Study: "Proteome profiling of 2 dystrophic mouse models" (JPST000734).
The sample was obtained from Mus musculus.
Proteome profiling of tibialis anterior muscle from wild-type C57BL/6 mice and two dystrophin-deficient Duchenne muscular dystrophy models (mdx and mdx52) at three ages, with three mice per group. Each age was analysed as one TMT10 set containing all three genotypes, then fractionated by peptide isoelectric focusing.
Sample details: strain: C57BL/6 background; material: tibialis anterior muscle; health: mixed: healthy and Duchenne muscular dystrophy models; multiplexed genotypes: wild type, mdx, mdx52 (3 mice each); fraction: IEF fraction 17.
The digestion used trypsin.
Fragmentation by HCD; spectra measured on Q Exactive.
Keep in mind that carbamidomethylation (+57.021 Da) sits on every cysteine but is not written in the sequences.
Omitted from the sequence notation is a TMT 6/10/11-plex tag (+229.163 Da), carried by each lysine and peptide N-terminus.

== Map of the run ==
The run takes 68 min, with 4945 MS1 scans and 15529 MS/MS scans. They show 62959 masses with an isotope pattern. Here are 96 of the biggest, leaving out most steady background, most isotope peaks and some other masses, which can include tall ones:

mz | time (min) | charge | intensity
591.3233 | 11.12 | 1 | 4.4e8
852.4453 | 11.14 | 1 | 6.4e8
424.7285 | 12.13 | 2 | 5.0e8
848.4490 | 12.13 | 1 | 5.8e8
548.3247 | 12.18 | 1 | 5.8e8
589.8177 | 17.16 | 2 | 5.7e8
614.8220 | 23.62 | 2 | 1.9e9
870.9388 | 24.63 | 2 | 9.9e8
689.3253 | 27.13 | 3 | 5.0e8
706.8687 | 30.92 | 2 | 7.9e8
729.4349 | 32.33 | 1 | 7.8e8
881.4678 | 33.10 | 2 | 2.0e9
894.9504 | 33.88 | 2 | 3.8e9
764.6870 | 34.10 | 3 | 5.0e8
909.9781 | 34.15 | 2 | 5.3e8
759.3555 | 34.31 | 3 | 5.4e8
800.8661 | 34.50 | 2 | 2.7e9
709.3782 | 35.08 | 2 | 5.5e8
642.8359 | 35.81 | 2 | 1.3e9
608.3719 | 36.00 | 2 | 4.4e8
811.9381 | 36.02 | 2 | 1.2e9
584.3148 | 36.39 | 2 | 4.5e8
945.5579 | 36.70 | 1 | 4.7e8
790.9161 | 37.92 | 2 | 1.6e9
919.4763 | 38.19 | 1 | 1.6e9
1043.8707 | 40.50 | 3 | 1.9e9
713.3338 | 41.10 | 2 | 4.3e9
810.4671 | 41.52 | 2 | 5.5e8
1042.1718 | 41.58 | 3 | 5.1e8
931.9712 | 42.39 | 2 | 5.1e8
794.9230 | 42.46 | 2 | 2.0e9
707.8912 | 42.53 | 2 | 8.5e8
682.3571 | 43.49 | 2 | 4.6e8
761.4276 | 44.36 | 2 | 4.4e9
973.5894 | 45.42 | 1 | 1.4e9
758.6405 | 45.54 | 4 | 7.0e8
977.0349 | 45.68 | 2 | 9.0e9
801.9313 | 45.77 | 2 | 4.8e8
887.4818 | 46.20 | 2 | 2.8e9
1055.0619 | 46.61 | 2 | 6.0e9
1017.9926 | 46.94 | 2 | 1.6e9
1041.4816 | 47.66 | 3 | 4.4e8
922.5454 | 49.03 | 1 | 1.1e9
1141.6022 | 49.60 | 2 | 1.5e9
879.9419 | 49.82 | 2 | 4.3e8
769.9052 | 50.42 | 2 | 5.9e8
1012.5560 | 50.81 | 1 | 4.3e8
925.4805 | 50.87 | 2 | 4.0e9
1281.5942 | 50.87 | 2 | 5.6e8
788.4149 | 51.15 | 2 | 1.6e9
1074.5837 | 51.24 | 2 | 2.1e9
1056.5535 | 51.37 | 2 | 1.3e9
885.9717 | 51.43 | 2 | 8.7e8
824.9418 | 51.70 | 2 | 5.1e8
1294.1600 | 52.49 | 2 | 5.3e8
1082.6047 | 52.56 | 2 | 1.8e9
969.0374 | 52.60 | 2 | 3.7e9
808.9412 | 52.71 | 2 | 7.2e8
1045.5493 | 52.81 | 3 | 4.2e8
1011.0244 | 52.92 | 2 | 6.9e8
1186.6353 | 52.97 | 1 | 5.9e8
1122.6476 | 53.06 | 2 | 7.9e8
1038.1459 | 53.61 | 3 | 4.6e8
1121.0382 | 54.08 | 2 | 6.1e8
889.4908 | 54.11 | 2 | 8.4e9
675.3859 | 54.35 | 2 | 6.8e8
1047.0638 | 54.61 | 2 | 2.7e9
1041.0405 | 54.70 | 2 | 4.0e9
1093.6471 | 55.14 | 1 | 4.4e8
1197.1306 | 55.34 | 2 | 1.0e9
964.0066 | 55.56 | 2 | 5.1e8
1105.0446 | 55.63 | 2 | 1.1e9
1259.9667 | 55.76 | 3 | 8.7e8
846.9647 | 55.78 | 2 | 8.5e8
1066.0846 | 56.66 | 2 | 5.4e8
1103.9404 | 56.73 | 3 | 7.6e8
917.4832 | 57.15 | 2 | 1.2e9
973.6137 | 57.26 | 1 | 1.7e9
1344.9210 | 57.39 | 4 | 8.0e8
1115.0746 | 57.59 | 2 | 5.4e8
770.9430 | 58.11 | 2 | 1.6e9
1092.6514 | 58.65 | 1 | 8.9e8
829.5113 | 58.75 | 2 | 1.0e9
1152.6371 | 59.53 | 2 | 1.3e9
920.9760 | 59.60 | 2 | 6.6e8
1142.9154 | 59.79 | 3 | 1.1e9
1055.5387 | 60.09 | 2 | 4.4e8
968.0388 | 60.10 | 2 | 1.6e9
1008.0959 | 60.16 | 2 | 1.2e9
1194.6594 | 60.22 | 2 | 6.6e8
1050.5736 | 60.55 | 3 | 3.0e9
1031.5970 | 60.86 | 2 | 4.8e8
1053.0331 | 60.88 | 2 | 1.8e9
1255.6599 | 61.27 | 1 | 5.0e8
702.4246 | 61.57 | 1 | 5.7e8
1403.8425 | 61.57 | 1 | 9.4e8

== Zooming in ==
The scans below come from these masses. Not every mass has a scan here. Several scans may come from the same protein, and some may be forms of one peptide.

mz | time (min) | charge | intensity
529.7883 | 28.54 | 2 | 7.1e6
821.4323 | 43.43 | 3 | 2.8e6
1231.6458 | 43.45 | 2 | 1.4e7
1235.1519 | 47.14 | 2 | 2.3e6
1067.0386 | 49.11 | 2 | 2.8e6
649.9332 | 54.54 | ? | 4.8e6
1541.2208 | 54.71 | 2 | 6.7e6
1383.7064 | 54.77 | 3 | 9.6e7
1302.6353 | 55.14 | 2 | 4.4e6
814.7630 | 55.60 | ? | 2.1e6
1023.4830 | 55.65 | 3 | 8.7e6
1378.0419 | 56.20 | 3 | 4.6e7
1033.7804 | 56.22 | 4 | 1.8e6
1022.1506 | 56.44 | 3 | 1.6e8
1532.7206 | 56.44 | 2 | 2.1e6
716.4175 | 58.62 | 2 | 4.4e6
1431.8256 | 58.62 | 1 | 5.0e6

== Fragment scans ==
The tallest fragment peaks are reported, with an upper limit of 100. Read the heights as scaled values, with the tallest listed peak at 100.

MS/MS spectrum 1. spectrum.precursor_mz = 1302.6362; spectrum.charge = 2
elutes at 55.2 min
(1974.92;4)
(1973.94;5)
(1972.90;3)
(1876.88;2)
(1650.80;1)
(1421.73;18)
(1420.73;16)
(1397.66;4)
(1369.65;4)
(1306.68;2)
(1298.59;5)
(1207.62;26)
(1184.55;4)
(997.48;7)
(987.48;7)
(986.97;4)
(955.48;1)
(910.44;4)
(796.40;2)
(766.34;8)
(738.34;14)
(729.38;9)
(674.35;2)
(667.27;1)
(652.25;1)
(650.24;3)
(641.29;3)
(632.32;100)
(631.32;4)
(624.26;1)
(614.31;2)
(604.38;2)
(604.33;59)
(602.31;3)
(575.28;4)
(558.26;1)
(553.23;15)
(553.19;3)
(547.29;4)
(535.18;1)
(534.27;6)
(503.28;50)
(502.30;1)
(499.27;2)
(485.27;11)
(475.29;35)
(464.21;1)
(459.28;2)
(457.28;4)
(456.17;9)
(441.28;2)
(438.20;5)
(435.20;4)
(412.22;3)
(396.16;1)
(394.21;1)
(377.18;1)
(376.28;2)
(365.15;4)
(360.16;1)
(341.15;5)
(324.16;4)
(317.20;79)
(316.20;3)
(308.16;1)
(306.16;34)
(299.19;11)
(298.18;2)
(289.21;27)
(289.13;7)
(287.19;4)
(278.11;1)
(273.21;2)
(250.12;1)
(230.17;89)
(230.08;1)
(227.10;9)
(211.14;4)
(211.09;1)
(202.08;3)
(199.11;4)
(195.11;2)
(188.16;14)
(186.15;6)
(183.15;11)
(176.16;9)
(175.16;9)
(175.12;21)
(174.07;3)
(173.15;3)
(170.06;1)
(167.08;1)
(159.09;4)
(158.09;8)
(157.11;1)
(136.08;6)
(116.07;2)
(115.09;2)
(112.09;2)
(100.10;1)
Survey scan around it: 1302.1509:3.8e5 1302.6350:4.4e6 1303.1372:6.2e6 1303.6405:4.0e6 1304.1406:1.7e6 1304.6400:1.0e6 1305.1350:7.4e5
Ions assigned: {"imm. R-NH3": 112.09, "imm. Y": 136.08, "y1-H2O": 157.11, "y1-NH3": 158.09, "imm. W": 159.09, "y1": 175.12, "int(PI-CO)": 183.15, "int(PP)": 195.11, "int(EP-CO)": 199.11, "int(SN)": 202.08, "int(PI)": 211.14, "int(EP)": 227.10, "int(ND)": 230.08, "tag ion": 230.17, "int(NY-CO)": 250.12, "int(NY)": 278.11, "y2-NH3": 289.13, "a1": 289.21, "int(PIS)": 298.18, "y2": 306.16, "b1": 317.20, "int(EPP)": 324.16, "int(PEN)": 341.15, "int(SNY)": 365.15, "int(NYV)": 377.18, "int(PISN)": 412.22, "y3": 435.20, "int(PPEN)": 438.20, "int(PEND)": 456.17, "int(SNYV)": 464.21, "a2": 475.29, "b2-H2O": 485.27, "b2": 503.28, "y4": 534.27, "int(PPEND)": 553.23, "int(PISNY)": 575.28, "a3": 604.33, "b3-H2O": 614.31, "b3": 632.32, "int(PISNYV)": 674.35, "b4": 729.38, "y6": 796.40, "y7": 910.44, "b6": 955.48, "y18++": 986.97, "y18++ iso1": 987.48, "y8": 997.48, "b8": 1184.55, "y10": 1207.62, "b10": 1298.59, "y11": 1306.68, "b11": 1397.66, "y13": 1420.73, "y13 iso1": 1421.73}
Ranked matches:
- SWEPPENDGGVPISNYVVEMR | 0.99
From: Titin (Ttn, A2ASS6)

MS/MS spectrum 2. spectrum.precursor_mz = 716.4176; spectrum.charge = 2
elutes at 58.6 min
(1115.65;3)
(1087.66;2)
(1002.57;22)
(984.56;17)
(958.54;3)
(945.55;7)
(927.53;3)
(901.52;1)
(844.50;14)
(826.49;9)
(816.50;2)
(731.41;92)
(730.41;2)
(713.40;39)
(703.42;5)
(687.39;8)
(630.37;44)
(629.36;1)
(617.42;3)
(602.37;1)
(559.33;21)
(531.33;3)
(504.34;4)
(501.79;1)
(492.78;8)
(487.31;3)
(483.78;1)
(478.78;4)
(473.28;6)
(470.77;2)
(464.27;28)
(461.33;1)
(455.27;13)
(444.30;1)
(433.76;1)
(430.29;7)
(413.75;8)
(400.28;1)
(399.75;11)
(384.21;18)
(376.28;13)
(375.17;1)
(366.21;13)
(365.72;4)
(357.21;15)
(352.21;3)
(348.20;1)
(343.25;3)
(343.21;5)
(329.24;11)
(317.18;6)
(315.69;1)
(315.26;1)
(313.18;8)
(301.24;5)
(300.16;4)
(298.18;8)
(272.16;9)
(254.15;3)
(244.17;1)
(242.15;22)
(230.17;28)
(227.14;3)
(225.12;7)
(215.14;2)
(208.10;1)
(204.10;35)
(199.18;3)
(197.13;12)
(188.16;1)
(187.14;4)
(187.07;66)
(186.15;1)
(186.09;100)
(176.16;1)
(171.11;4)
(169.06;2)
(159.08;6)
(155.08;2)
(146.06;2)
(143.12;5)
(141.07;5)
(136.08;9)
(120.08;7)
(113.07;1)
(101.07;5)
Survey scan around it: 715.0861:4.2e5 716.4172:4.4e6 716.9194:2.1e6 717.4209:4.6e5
Ions assigned: {"imm. Q": 101.07, "int(TG-H2O)": 141.07, "int(GL-CO)": 143.12, "int(TG)": 159.08, "int(GL)": 171.11, "y2-H2O": 186.09, "y2-NH3": 187.07, "int(TI-CO)": 187.14, "int(TI-H2O)": 197.13, "y2": 204.10, "int(TI)": 215.14, "tag ion": 230.17, "int(IQ)": 242.15, "int(ITG-H2O)": 254.15, "int(ITG)": 272.16, "y3-NH3": 300.16, "a1": 301.24, "y3": 317.18, "b1": 329.24, "b2": 430.29, "a3": 531.33, "b3": 559.33, "a4": 602.37, "b4": 630.37, "a5": 703.42, "b5-H2O": 713.40, "b5": 731.41, "a6": 816.50, "b6-H2O": 826.49, "b6": 844.50, "b7-H2O": 927.53, "b7": 945.55, "b8-H2O": 984.56, "b8": 1002.57, "a9": 1087.66, "b9": 1115.65}
Ranked matches:
- VTEATITGLIQG | 0.99
From: Titin (Ttn, A2ASS6)

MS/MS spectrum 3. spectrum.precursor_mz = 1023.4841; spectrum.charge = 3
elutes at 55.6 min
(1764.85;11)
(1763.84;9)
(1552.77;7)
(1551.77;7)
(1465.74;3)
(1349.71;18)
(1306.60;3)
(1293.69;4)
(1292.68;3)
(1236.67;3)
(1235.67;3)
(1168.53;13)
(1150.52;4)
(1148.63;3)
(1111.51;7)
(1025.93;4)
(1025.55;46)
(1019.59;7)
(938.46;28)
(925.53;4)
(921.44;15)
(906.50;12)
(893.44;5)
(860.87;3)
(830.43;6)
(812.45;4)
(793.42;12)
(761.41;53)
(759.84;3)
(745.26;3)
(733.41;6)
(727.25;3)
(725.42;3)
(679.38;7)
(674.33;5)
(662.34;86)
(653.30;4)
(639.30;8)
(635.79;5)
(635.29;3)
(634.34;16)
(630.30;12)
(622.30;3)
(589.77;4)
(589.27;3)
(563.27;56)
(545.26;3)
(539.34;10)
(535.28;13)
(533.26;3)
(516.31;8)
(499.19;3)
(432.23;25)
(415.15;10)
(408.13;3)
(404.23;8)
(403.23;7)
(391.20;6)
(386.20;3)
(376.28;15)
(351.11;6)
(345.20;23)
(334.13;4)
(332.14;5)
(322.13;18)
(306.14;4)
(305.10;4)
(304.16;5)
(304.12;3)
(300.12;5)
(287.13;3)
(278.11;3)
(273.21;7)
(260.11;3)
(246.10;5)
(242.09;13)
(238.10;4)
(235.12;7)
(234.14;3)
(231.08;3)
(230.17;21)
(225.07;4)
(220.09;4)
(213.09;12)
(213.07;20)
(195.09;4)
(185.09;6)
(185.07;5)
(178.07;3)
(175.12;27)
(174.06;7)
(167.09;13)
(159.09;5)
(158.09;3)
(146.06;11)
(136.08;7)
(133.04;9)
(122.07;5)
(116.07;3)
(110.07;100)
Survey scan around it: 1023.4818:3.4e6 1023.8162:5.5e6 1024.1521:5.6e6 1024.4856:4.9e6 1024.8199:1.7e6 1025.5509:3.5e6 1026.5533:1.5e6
Ions assigned: {"imm. H": 110.07, "imm. C(cam)": 133.04, "imm. Y": 136.08, "y1-NH3": 158.09, "imm. W": 159.09, "int(GH-CO)": 167.09, "y1": 175.12, "int(PD-CO)": 185.09, "int(GH)": 195.09, "int(PD)": 213.09, "tag ion": 230.17, "int(HP)": 235.12, "int(VC)": 260.11, "int(NY)": 278.11, "y2-NH3": 287.13, "int(PDS)": 300.12, "y2": 304.16, "b1": 345.20, "int(CW[+3.9949])": 351.11, "y3-NH3": 386.20, "int(INY)": 391.20, "y3": 403.23, "a2": 404.23, "int(CW[+3.9949]G)": 408.13, "int(PDSD)": 415.15, "b2": 432.23, "y4": 516.31, "a3": 535.28, "b3-H2O": 545.26, "b3": 563.27, "a4": 634.34, "b9++": 653.30, "b4": 662.34, "y5": 679.38, "a5": 733.41, "b5": 761.41, "y6": 793.42, "a6": 893.44, "y7": 906.50, "b6": 921.44, "y8": 1019.59, "b7": 1111.51, "y9": 1148.63, "b8-H2O": 1150.52, "b8": 1168.53, "y10": 1235.67, "y10 iso1": 1236.67, "y11": 1292.68, "y11 iso1": 1293.69, "y12": 1349.71, "y14": 1551.77, "y14 iso1": 1552.77, "y16": 1763.84, "y16 iso1": 1764.85}
Ranked matches:
- DSMVVCW[+3.9949]GHPDSDGGSEIINYIVER | 0.90
From: Titin (Ttn, A2ASS6)

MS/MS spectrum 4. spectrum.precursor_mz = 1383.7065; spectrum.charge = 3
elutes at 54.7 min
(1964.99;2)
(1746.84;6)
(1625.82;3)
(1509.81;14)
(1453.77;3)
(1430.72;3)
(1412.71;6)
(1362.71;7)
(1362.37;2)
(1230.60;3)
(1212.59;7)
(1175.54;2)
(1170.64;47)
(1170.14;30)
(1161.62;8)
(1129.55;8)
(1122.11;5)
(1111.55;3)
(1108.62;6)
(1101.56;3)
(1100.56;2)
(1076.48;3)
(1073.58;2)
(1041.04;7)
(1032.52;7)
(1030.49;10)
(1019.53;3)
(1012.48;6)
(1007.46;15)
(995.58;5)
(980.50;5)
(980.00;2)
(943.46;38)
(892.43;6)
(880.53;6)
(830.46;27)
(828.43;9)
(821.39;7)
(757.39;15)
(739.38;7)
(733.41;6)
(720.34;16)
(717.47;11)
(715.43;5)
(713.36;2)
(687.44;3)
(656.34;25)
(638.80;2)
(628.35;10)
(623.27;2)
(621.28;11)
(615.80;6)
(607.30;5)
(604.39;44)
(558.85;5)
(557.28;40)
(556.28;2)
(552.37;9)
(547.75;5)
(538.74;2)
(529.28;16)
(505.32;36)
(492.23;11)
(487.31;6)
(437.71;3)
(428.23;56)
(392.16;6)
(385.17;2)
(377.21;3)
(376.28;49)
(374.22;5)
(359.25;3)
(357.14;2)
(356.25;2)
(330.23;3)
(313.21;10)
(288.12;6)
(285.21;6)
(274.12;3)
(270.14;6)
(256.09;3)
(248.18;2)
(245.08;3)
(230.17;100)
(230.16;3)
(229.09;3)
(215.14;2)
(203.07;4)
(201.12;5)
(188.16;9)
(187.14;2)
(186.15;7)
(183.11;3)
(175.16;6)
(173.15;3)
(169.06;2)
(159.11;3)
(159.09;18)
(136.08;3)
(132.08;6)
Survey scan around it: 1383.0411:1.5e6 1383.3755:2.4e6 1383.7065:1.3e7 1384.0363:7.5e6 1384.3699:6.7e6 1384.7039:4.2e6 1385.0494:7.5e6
Ions assigned: {"imm. Y": 136.08, "imm. W": 159.09, "tag ion": 230.17, "int(TAD)": 288.12, "y1-NH3": 359.25, "y1": 376.28, "b1": 377.21, "int(NNY)": 392.16, "b2-CH4SO": 428.23, "y2-H2O": 487.31, "b2": 492.23, "y2": 505.32, "int(PPK)": 552.37, "b3-CH4SO": 557.28, "y3": 604.39, "b3": 621.28, "b4-CH4SO": 656.34, "int(PPKY)": 715.43, "y4": 717.47, "b4": 720.34, "int(PKYD)": 733.41, "b5-CH4SO": 757.39, "b5": 821.39, "b6-CH4SO": 828.43, "int(PPKYD)": 830.46, "y5": 880.53, "b6": 892.43, "b7-CH4SO": 943.46, "b7": 1007.46, "b8-CH4SO": 1030.49, "b8-H2O": 1076.48, "y7": 1108.62, "b9-CH4SO": 1129.55, "y17-NH3++": 1161.62, "y17++": 1170.14, "y17++ iso1": 1170.64, "b9-H2O": 1175.54, "b10-CH4SO": 1230.60, "y20-NH3++": 1362.71, "b12-CH4SO": 1430.72, "y12": 1509.81}
Ranked matches:
- M[+15.9949]DEVTADSVTLSWEPPKYDGGSSINNYIVEK picked at isotope +1 | 0.85
- M[+15.9949]DEVTADSVTLSWEPPKYDGGSSINN[+0.9840]YIVEK | 0.10
The extra dalton could be deamidation or an isotope peak.
From: Titin (Ttn, A2ASS6)

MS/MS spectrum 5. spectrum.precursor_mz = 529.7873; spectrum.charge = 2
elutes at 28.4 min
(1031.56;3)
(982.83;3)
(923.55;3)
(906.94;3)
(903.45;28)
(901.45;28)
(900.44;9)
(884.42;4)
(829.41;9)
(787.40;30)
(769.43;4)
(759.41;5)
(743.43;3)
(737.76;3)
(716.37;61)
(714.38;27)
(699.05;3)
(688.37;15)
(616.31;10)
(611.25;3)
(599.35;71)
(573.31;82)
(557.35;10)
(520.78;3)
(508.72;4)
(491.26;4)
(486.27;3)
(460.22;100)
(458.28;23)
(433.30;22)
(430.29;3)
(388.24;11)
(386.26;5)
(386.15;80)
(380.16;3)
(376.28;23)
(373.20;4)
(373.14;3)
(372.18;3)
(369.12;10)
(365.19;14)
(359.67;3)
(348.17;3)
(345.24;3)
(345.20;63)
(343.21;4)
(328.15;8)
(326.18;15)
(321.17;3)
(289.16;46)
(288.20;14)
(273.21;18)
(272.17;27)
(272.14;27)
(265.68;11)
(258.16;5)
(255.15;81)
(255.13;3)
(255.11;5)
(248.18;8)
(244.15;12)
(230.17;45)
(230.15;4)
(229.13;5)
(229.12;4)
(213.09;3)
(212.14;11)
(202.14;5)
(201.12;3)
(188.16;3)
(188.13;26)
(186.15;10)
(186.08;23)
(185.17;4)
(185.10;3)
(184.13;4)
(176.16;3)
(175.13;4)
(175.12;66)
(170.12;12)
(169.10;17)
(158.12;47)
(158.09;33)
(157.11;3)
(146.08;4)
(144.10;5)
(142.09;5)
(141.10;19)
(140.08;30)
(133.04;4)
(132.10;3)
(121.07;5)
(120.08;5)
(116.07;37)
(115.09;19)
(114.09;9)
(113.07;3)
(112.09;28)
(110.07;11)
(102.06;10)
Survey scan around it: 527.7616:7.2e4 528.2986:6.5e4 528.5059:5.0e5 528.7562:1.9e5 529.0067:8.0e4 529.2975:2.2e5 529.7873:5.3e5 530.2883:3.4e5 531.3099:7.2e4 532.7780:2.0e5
Ions assigned: {"imm. R-NH3": 112.09, "int(AP-CO)": 141.10, "y1-H2O": 157.11, "y1-NH3": 158.09, "int(AP)": 169.10, "y1": 175.12, "int(DL-CO)": 201.12, "int(DL)": 229.12, "tag ion": 230.17, "y2-NH3": 255.15, "y2": 272.17, "y3-NH3": 326.18, "y3": 343.21, "b1": 345.20, "int(DLE[+14.0157])": 372.18, "b2": 460.22, "y4": 486.27, "prec-H2O++": 520.78, "b3": 573.31, "y5": 599.35, "a4": 688.37, "y6": 714.38, "b4": 716.37, "a5": 759.41, "b5": 787.40}
Ranked matches:
- DDLE[+14.0157]APR | 0.90
From: Titin (Ttn, A2ASS6)

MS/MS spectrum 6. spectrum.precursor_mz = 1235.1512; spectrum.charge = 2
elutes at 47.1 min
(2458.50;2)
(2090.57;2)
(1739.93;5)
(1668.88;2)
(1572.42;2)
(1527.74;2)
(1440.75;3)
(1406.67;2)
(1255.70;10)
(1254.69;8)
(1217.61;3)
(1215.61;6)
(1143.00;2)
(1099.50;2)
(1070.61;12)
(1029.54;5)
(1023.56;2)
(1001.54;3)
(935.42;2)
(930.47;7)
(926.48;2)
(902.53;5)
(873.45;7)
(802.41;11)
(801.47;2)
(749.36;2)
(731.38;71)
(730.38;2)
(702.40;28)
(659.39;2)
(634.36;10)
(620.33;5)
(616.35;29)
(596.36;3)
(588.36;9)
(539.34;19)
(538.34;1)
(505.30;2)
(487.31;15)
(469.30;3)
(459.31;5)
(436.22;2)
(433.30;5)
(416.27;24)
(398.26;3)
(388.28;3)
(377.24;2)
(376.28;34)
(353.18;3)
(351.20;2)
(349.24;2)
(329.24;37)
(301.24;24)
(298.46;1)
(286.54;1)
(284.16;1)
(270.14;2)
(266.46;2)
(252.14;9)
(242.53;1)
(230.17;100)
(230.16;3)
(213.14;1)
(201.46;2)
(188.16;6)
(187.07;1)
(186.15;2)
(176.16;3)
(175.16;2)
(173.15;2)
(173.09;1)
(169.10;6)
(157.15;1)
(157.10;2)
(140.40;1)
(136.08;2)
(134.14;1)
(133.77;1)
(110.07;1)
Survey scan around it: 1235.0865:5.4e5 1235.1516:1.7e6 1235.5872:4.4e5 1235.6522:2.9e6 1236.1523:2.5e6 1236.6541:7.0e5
Ions assigned: {"imm. Y": 136.08, "int(GV)": 157.10, "int(PA)": 169.10, "int(AT)": 173.09, "int(N[+0.9840]A)": 187.07, "tag ion": 230.17, "int(PAT-H2O)": 252.14, "int(PAT)": 270.14, "a1": 301.24, "b1": 329.24, "int(PSPA)": 353.18, "y1": 376.28, "a2": 388.28, "b2-H2O": 398.26, "b2": 416.27, "a3": 459.31, "b3-H2O": 469.30, "b3": 487.31, "y2": 539.34, "a4": 588.36, "b4": 616.35, "y3": 702.40, "b5": 731.38, "y4": 801.47, "b6": 802.41, "b7": 873.45, "y5": 902.53, "b8": 930.47, "b9": 1029.54, "y7": 1070.61, "b11": 1215.61, "y9": 1254.69, "y9 iso1": 1255.70, "y11": 1440.75}
Ranked matches:
- VSAEN[+0.9840]AAGVGEPSPATVYYK | 0.99
From: Titin (Ttn, A2ASS6)

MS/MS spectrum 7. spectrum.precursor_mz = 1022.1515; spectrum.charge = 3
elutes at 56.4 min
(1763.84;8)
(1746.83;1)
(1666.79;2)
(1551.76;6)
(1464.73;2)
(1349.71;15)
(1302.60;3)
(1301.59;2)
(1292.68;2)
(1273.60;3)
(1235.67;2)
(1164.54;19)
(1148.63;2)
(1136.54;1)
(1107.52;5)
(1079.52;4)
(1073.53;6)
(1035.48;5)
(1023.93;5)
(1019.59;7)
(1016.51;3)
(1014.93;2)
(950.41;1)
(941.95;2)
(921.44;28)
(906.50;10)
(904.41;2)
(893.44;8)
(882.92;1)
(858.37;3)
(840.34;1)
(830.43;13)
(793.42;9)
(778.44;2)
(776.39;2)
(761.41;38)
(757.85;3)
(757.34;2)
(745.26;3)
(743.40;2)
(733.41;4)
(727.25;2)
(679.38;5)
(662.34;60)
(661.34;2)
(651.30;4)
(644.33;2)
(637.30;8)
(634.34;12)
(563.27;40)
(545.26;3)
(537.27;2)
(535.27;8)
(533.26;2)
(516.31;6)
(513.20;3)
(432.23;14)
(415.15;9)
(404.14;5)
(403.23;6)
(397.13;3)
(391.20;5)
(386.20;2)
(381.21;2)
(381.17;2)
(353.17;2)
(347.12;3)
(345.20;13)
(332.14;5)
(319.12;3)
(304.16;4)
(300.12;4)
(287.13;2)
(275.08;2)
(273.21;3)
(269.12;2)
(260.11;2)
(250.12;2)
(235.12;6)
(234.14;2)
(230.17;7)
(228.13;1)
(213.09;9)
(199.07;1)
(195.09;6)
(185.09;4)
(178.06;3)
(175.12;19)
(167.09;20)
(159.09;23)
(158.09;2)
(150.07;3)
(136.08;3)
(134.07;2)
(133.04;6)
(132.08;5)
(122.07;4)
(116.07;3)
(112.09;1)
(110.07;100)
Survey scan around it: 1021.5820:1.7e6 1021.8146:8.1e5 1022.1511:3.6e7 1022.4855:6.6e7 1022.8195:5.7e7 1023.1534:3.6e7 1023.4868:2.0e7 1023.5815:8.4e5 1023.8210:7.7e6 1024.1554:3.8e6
Compared with scan 3, the neutral mass is about 4.00 Da lighter. Recurring here: scan 3's y7, y8, y9, y10, y11, y12, y14 and y16. Shifted by that mass, divided by the ion's charge: scan 3's b7 to 1107.52, b8 to 1164.54, b9++ to 651.30.
Ions assigned: {"imm. H": 110.07, "imm. R-NH3": 112.09, "imm. C(cam)": 133.04, "imm. Y": 136.08, "y1-NH3": 158.09, "imm. W": 159.09, "int(GH-CO)": 167.09, "y1": 175.12, "int(PD-CO)": 185.09, "int(GH)": 195.09, "int(PD)": 213.09, "int(IN)": 228.13, "tag ion": 230.17, "int(HP)": 235.12, "int(VC)": 260.11, "y2-NH3": 287.13, "int(PDS)": 300.12, "y2": 304.16, "int(CW-CO)": 319.12, "b1": 345.20, "int(CW)": 347.12, "int(WGH)": 381.17, "y3-NH3": 386.20, "int(INY)": 391.20, "y3": 403.23, "int(CWG)": 404.14, "int(PDSD)": 415.15, "b2": 432.23, "y4": 516.31, "a3": 535.27, "b3-H2O": 545.26, "b3": 563.27, "a4": 634.34, "b4-H2O": 644.33, "b9++": 651.30, "b4": 662.34, "y5": 679.38, "a5": 733.41, "b5-H2O": 743.40, "b11++": 757.34, "b11++ iso1": 757.85, "b5": 761.41, "y14++": 776.39, "y6": 793.42, "b13++": 858.37, "a6": 893.44, "y7": 906.50, "b6": 921.44, "y17-H2O++": 941.95, "y8": 1019.59, "a7": 1079.52, "b7": 1107.52, "a8": 1136.54, "y9": 1148.63, "b8": 1164.54, "y10": 1235.67, "a9": 1273.60, "y11": 1292.68, "b9": 1301.59, "b9 iso1": 1302.60, "y12": 1349.71, "y13": 1464.73, "y14": 1551.76, "y15": 1666.79, "y16-NH3": 1746.83, "y16": 1763.84}
Ranked matches:
- DSMVVCWGHPDSDGGSEIINYIVER | 0.99
From: Titin (Ttn, A2ASS6)

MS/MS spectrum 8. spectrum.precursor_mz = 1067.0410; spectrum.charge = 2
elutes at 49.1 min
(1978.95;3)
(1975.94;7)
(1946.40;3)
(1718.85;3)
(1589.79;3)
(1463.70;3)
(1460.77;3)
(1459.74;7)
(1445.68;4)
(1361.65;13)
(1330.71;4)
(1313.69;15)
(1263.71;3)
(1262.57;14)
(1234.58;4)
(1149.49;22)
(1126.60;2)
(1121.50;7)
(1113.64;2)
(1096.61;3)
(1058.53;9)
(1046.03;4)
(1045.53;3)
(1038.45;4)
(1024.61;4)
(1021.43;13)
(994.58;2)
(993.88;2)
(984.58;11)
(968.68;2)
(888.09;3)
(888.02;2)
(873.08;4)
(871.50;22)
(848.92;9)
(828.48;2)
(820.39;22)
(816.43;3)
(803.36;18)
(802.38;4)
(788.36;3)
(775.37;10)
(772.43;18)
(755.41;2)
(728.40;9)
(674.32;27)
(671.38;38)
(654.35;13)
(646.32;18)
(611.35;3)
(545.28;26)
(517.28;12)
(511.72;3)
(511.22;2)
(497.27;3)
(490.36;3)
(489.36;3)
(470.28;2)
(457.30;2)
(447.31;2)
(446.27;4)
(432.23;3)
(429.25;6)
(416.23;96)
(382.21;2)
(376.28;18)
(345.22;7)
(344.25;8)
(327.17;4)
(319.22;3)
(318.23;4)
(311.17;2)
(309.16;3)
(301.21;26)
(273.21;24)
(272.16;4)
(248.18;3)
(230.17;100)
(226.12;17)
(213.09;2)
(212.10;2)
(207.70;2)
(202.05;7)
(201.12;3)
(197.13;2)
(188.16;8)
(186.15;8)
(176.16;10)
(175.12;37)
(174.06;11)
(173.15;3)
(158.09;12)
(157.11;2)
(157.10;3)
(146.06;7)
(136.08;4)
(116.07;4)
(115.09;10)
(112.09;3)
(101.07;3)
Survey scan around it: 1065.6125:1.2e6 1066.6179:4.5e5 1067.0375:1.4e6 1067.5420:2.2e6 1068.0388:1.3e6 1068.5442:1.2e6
Ions assigned: {"imm. Q": 101.07, "imm. R-NH3": 112.09, "y1-H2O": 157.11, "y1-NH3": 158.09, "y1": 175.12, "int(VT)": 201.12, "int(PQ)": 226.12, "tag ion": 230.17, "int(TGL)": 272.16, "a1": 273.21, "b1": 301.21, "int(TPQ-H2O)": 309.16, "int(TPQ)": 327.17, "y3": 345.22, "b2": 416.23, "y4-NH3": 429.25, "y4": 446.27, "int(PQTGL)": 497.27, "a3": 517.28, "b3": 545.28, "a4": 646.32, "y6-NH3": 654.35, "y6": 671.38, "b4": 674.32, "y7-NH3": 755.41, "y7": 772.43, "a5": 775.37, "b5": 803.36, "y8": 871.50, "y9": 984.58, "b6": 1021.43, "prec-NH3++": 1058.53, "a7": 1121.50, "b7": 1149.49, "a8": 1234.58, "b8": 1262.57, "y11-NH3": 1313.69, "y11": 1330.71, "b9": 1361.65, "b10-NH3": 1445.68, "y12": 1459.74}
Ranked matches:
- ADEEEW[+31.9898]QIVTPQTGLR | 0.90
From: Titin (Ttn, A2ASS6)

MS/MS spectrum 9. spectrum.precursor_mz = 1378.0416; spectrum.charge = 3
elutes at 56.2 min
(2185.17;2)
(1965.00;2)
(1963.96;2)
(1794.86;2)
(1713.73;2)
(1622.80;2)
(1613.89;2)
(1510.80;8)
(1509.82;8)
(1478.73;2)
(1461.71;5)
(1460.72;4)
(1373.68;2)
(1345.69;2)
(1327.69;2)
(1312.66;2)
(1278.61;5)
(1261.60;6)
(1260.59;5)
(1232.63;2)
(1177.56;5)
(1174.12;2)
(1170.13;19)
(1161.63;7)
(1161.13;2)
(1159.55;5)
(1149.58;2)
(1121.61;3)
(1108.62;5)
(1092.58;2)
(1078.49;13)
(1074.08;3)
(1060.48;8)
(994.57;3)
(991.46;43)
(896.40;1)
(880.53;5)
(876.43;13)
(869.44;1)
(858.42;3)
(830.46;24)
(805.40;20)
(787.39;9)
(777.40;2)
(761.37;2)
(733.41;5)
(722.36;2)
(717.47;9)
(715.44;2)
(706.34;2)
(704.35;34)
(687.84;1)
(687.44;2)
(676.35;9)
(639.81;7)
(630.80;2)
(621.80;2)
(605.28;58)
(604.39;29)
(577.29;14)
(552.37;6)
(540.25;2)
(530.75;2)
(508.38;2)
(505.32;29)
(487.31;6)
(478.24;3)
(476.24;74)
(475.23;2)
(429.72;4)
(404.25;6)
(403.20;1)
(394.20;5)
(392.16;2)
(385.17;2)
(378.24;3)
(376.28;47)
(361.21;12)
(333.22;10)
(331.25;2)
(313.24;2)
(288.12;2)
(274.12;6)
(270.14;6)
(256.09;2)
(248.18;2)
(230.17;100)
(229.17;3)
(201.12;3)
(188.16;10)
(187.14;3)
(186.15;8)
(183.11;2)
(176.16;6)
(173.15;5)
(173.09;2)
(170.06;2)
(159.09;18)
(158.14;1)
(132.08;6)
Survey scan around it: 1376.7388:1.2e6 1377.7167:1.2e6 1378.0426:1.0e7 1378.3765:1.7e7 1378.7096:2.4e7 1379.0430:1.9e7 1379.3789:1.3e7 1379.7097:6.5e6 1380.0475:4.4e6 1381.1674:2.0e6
Ions assigned: {"imm. W": 159.09, "int(TA)": 173.09, "int(VT-H2O)": 183.11, "int(VT)": 201.12, "tag ion": 230.17, "int(SW)": 274.12, "int(TAD)": 288.12, "a1": 333.22, "b1": 361.21, "y1": 376.28, "int(NNY)": 392.16, "b2": 476.24, "y2-H2O": 487.31, "y2": 505.32, "int(PPK)": 552.37, "a3": 577.29, "y3": 604.39, "b3": 605.28, "a4": 676.35, "b4": 704.35, "int(PPKY)": 715.44, "y4": 717.47, "int(PKYD)": 733.41, "a5": 777.40, "b5-H2O": 787.39, "b5": 805.40, "int(PPKYD)": 830.46, "b6-H2O": 858.42, "b6": 876.43, "y5": 880.53, "b7": 991.46, "b8-H2O": 1060.48, "b8": 1078.49, "y7": 1108.62, "y16++": 1121.61, "b9-H2O": 1159.55, "y17-H2O++": 1161.13, "y17-NH3++": 1161.63, "y17++": 1170.13, "b9": 1177.56, "b10-H2O": 1260.59, "b10-H2O iso1": 1261.60, "b10": 1278.61, "y19++": 1327.69, "b11-H2O": 1373.68, "b12-H2O": 1460.72, "b12-H2O iso1": 1461.71, "b12": 1478.73, "y12": 1509.82}
Ranked matches:
- MDEVTADSVTLSWEPPKYDGGSSINNYIVEK | 0.99
From: Titin (Ttn, A2ASS6)

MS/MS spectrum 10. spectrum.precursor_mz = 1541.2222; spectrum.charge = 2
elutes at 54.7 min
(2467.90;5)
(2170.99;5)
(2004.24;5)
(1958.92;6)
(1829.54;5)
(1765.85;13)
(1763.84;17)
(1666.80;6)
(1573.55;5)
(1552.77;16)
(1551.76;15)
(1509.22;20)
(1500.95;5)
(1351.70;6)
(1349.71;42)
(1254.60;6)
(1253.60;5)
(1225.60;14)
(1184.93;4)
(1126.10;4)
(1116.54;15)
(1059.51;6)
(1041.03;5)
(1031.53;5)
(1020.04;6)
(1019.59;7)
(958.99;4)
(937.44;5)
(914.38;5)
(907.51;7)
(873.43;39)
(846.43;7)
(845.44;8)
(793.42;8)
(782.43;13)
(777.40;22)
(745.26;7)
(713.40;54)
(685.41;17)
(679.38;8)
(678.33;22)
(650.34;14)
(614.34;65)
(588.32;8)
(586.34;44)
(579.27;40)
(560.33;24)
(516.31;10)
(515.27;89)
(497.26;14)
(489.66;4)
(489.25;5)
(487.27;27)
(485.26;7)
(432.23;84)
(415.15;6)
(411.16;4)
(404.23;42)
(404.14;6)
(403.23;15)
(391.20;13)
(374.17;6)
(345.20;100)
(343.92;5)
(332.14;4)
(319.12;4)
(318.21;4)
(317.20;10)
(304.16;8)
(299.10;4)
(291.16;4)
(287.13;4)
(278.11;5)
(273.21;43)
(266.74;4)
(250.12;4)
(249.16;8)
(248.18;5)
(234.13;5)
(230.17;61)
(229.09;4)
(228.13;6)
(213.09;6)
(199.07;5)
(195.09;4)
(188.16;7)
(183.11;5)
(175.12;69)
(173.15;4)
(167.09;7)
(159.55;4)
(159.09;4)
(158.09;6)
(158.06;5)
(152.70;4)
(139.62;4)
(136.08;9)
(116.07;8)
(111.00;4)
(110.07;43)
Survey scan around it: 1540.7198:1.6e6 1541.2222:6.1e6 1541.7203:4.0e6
Ions assigned: {"imm. H": 110.07, "imm. Y": 136.08, "y1-NH3": 158.09, "imm. W": 159.09, "int(GH-CO)": 167.09, "y1": 175.12, "int(GH)": 195.09, "int(PD)": 213.09, "int(IN)": 228.13, "tag ion": 230.17, "int(NY-CO)": 250.12, "int(NY)": 278.11, "y2-NH3": 287.13, "y2": 304.16, "a1": 317.20, "b1": 345.20, "int(INY)": 391.20, "y3": 403.23, "int(CWG)": 404.14, "a2": 404.23, "int(PDSD)": 415.15, "b2": 432.23, "b3-CH4SO": 515.27, "y4": 516.31, "b3": 579.27, "b4-CH4SO": 614.34, "a4": 650.34, "b4": 678.33, "y5": 679.38, "b5-CH4SO": 713.40, "b5": 777.40, "y6": 793.42, "y16-H2O++": 873.43, "b15-H2O++": 914.38, "b6": 937.44, "y8": 1019.59, "b7-CH4SO": 1059.51, "b8-CH4SO": 1116.54, "b9-CH4SO": 1253.60, "b9-CH4SO iso1": 1254.60, "y12": 1349.71, "y14": 1551.76, "y14 iso1": 1552.77, "y15": 1666.80, "y16": 1763.84}
Ranked matches:
- DSM[+15.9949]VVCWGHPDSDGGSEIINYIVER picked at isotope +1 | 0.99
From: Titin (Ttn, A2ASS6)

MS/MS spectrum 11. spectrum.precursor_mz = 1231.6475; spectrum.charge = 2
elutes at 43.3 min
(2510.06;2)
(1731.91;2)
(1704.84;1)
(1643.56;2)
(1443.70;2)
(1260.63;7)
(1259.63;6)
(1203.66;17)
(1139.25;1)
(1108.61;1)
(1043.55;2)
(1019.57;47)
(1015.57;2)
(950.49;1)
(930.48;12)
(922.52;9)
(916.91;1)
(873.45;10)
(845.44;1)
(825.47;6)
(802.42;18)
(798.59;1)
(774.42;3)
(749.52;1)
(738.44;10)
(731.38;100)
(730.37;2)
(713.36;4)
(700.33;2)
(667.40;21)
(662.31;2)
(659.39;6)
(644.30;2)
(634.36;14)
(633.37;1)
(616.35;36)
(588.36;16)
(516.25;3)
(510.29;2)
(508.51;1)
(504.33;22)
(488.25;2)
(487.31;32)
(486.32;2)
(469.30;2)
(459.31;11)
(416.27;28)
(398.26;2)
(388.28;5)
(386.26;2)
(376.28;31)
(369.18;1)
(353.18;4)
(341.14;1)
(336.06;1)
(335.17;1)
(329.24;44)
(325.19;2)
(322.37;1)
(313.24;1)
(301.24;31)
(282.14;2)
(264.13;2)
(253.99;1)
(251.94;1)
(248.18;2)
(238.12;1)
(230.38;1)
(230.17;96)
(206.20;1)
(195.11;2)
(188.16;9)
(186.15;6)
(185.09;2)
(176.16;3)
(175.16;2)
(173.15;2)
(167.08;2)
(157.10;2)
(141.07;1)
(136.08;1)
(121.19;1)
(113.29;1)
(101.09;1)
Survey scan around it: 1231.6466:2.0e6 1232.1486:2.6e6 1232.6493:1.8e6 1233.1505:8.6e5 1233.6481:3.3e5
Ions assigned: {"imm. Y": 136.08, "int(PS-CO)": 157.10, "int(PS-H2O)": 167.08, "int(PS)": 185.09, "int(PP)": 195.11, "tag ion": 230.17, "int(PSP-H2O)": 264.13, "int(PSP)": 282.14, "a1": 301.24, "b1": 329.24, "int(PPSA)": 353.18, "int(SPPS)": 369.18, "y1": 376.28, "a2": 388.28, "b2-H2O": 398.26, "b2": 416.27, "a3": 459.31, "b3-H2O": 469.30, "y2-H2O": 486.32, "b3": 487.31, "y2": 504.33, "int(PPSAY)": 516.25, "a4": 588.36, "b4": 616.35, "int(PPSAYQ)": 644.30, "y3": 667.40, "b5-H2O": 713.36, "b5": 731.38, "y4": 738.44, "a6": 774.42, "b6": 802.42, "y5": 825.47, "b7": 873.45, "y6": 922.52, "b8": 930.48, "a9": 1015.57, "y7": 1019.57, "b9": 1043.55, "y9": 1203.66, "b11": 1259.63, "b11 iso1": 1260.63, "y15": 1731.91}
Ranked matches:
- VSAEN[+0.9840]AAGLSEPSPPSAYQK | 0.99
From: Titin (Ttn, A2ASS6)

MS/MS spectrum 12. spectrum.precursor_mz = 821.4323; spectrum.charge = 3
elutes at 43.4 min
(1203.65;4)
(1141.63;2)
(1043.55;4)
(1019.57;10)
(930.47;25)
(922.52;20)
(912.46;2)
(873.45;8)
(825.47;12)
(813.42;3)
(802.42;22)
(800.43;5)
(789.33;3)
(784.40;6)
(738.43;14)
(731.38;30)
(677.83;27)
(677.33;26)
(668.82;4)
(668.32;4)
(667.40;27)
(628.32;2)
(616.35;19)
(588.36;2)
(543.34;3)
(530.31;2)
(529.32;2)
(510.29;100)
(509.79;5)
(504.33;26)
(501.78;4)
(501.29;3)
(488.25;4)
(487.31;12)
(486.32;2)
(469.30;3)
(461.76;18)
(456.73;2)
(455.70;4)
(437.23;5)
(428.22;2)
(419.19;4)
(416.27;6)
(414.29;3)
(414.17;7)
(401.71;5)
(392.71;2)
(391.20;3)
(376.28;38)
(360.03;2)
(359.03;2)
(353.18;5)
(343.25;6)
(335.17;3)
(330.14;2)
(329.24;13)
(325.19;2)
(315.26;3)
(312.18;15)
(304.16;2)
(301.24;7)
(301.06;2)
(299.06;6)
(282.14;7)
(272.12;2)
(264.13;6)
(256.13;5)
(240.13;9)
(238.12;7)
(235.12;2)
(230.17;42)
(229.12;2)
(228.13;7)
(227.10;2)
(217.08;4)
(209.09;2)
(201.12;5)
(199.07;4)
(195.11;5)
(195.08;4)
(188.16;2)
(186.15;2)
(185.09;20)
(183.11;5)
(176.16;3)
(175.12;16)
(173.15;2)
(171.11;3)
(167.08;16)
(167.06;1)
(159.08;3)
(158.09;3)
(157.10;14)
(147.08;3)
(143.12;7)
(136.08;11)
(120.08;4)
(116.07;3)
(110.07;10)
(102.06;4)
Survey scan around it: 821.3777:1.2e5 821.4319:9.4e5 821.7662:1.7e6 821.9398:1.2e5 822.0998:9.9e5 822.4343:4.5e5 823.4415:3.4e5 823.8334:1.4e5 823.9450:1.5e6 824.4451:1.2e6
The same neutral mass as scan 11, at another charge and at about the same time. The peaks in common include scan 11's y1, y2, y3, y4, y5, y6, y7 and y9.
Ions assigned: {"imm. E": 102.06, "imm. Y": 136.08, "int(GL-CO)": 143.12, "int(PS-CO)": 157.10, "int(SA)": 159.08, "int(PS-H2O)": 167.08, "int(GL)": 171.11, "int(LS-H2O)": 183.11, "int(PS)": 185.09, "int(PP)": 195.11, "int(SE-H2O)": 199.07, "int(LS)": 201.12, "int(EP-H2O)": 209.09, "int(SE)": 217.08, "int(EP)": 227.10, "tag ion": 230.17, "int(PSA-H2O)": 238.12, "int(PSA)": 256.13, "int(PSP-H2O)": 264.13, "int(PSP)": 282.14, "a1": 301.24, "b1": 329.24, "int(PPSA)": 353.18, "y1": 376.28, "b2": 416.27, "int(PSAY)": 419.19, "y6++": 461.76, "b3-H2O": 469.30, "y2-H2O": 486.32, "b3": 487.31, "y7-H2O++": 501.29, "y7-H2O++ iso1": 501.78, "y2": 504.33, "y7++": 510.29, "a4": 588.36, "b4": 616.35, "y3": 667.40, "b5": 731.38, "y4": 738.43, "b6-H2O": 784.40, "b6": 802.42, "y5": 825.47, "b7": 873.45, "b8-H2O": 912.46, "y6": 922.52, "b8": 930.47, "y7": 1019.57, "b9": 1043.55, "y9": 1203.65}
Ranked matches:
- VSAEN[+0.9840]AAGLSEPSPPSAYQK | 0.99
From: Titin (Ttn, A2ASS6)

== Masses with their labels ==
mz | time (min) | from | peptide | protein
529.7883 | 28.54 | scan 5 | DDLE[+14.0157]APR | Ttn
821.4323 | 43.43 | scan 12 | VSAEN[+0.9840]AAGLSEPSPPSAYQK | Ttn
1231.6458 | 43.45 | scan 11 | VSAEN[+0.9840]AAGLSEPSPPSAYQK | Ttn
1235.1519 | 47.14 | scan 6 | VSAEN[+0.9840]AAGVGEPSPATVYYK | Ttn
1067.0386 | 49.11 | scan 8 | ADEEEW[+31.9898]QIVTPQTGLR | Ttn
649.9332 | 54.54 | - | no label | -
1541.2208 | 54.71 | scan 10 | DSM[+15.9949]VVCWGHPDSDGGSEIINYIVER picked at isotope +1 | Ttn
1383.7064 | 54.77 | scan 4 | M[+15.9949]DEVTADSVTLSWEPPKYDGGSSINNYIVEK picked at isotope +1 | Ttn
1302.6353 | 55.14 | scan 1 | SWEPPENDGGVPISNYVVEMR | Ttn
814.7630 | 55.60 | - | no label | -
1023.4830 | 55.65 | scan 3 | DSMVVCW[+3.9949]GHPDSDGGSEIINYIVER | Ttn
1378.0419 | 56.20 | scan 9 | MDEVTADSVTLSWEPPKYDGGSSINNYIVEK | Ttn
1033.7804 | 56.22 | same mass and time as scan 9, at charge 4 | MDEVTADSVTLSWEPPKYDGGSSINNYIVEK | Ttn
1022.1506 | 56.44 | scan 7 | DSMVVCWGHPDSDGGSEIINYIVER | Ttn
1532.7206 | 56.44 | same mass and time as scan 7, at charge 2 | DSMVVCWGHPDSDGGSEIINYIVER | Ttn
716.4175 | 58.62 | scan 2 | VTEATITGLIQG | Ttn
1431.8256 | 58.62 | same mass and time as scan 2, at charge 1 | VTEATITGLIQG | Ttn

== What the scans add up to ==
- Scans 1, 2, 3, 4, 5, 6, 7, 8, 9, 10, 11 and 12: 8 peptides of Titin (Ttn, A2ASS6). These scans cover residues 22968-22988, 23243-23249, 23458-23482, 23892-23903, 24039-24069, 24600-24619, 25682-25701 and 25750-25765 of its 35213 residues.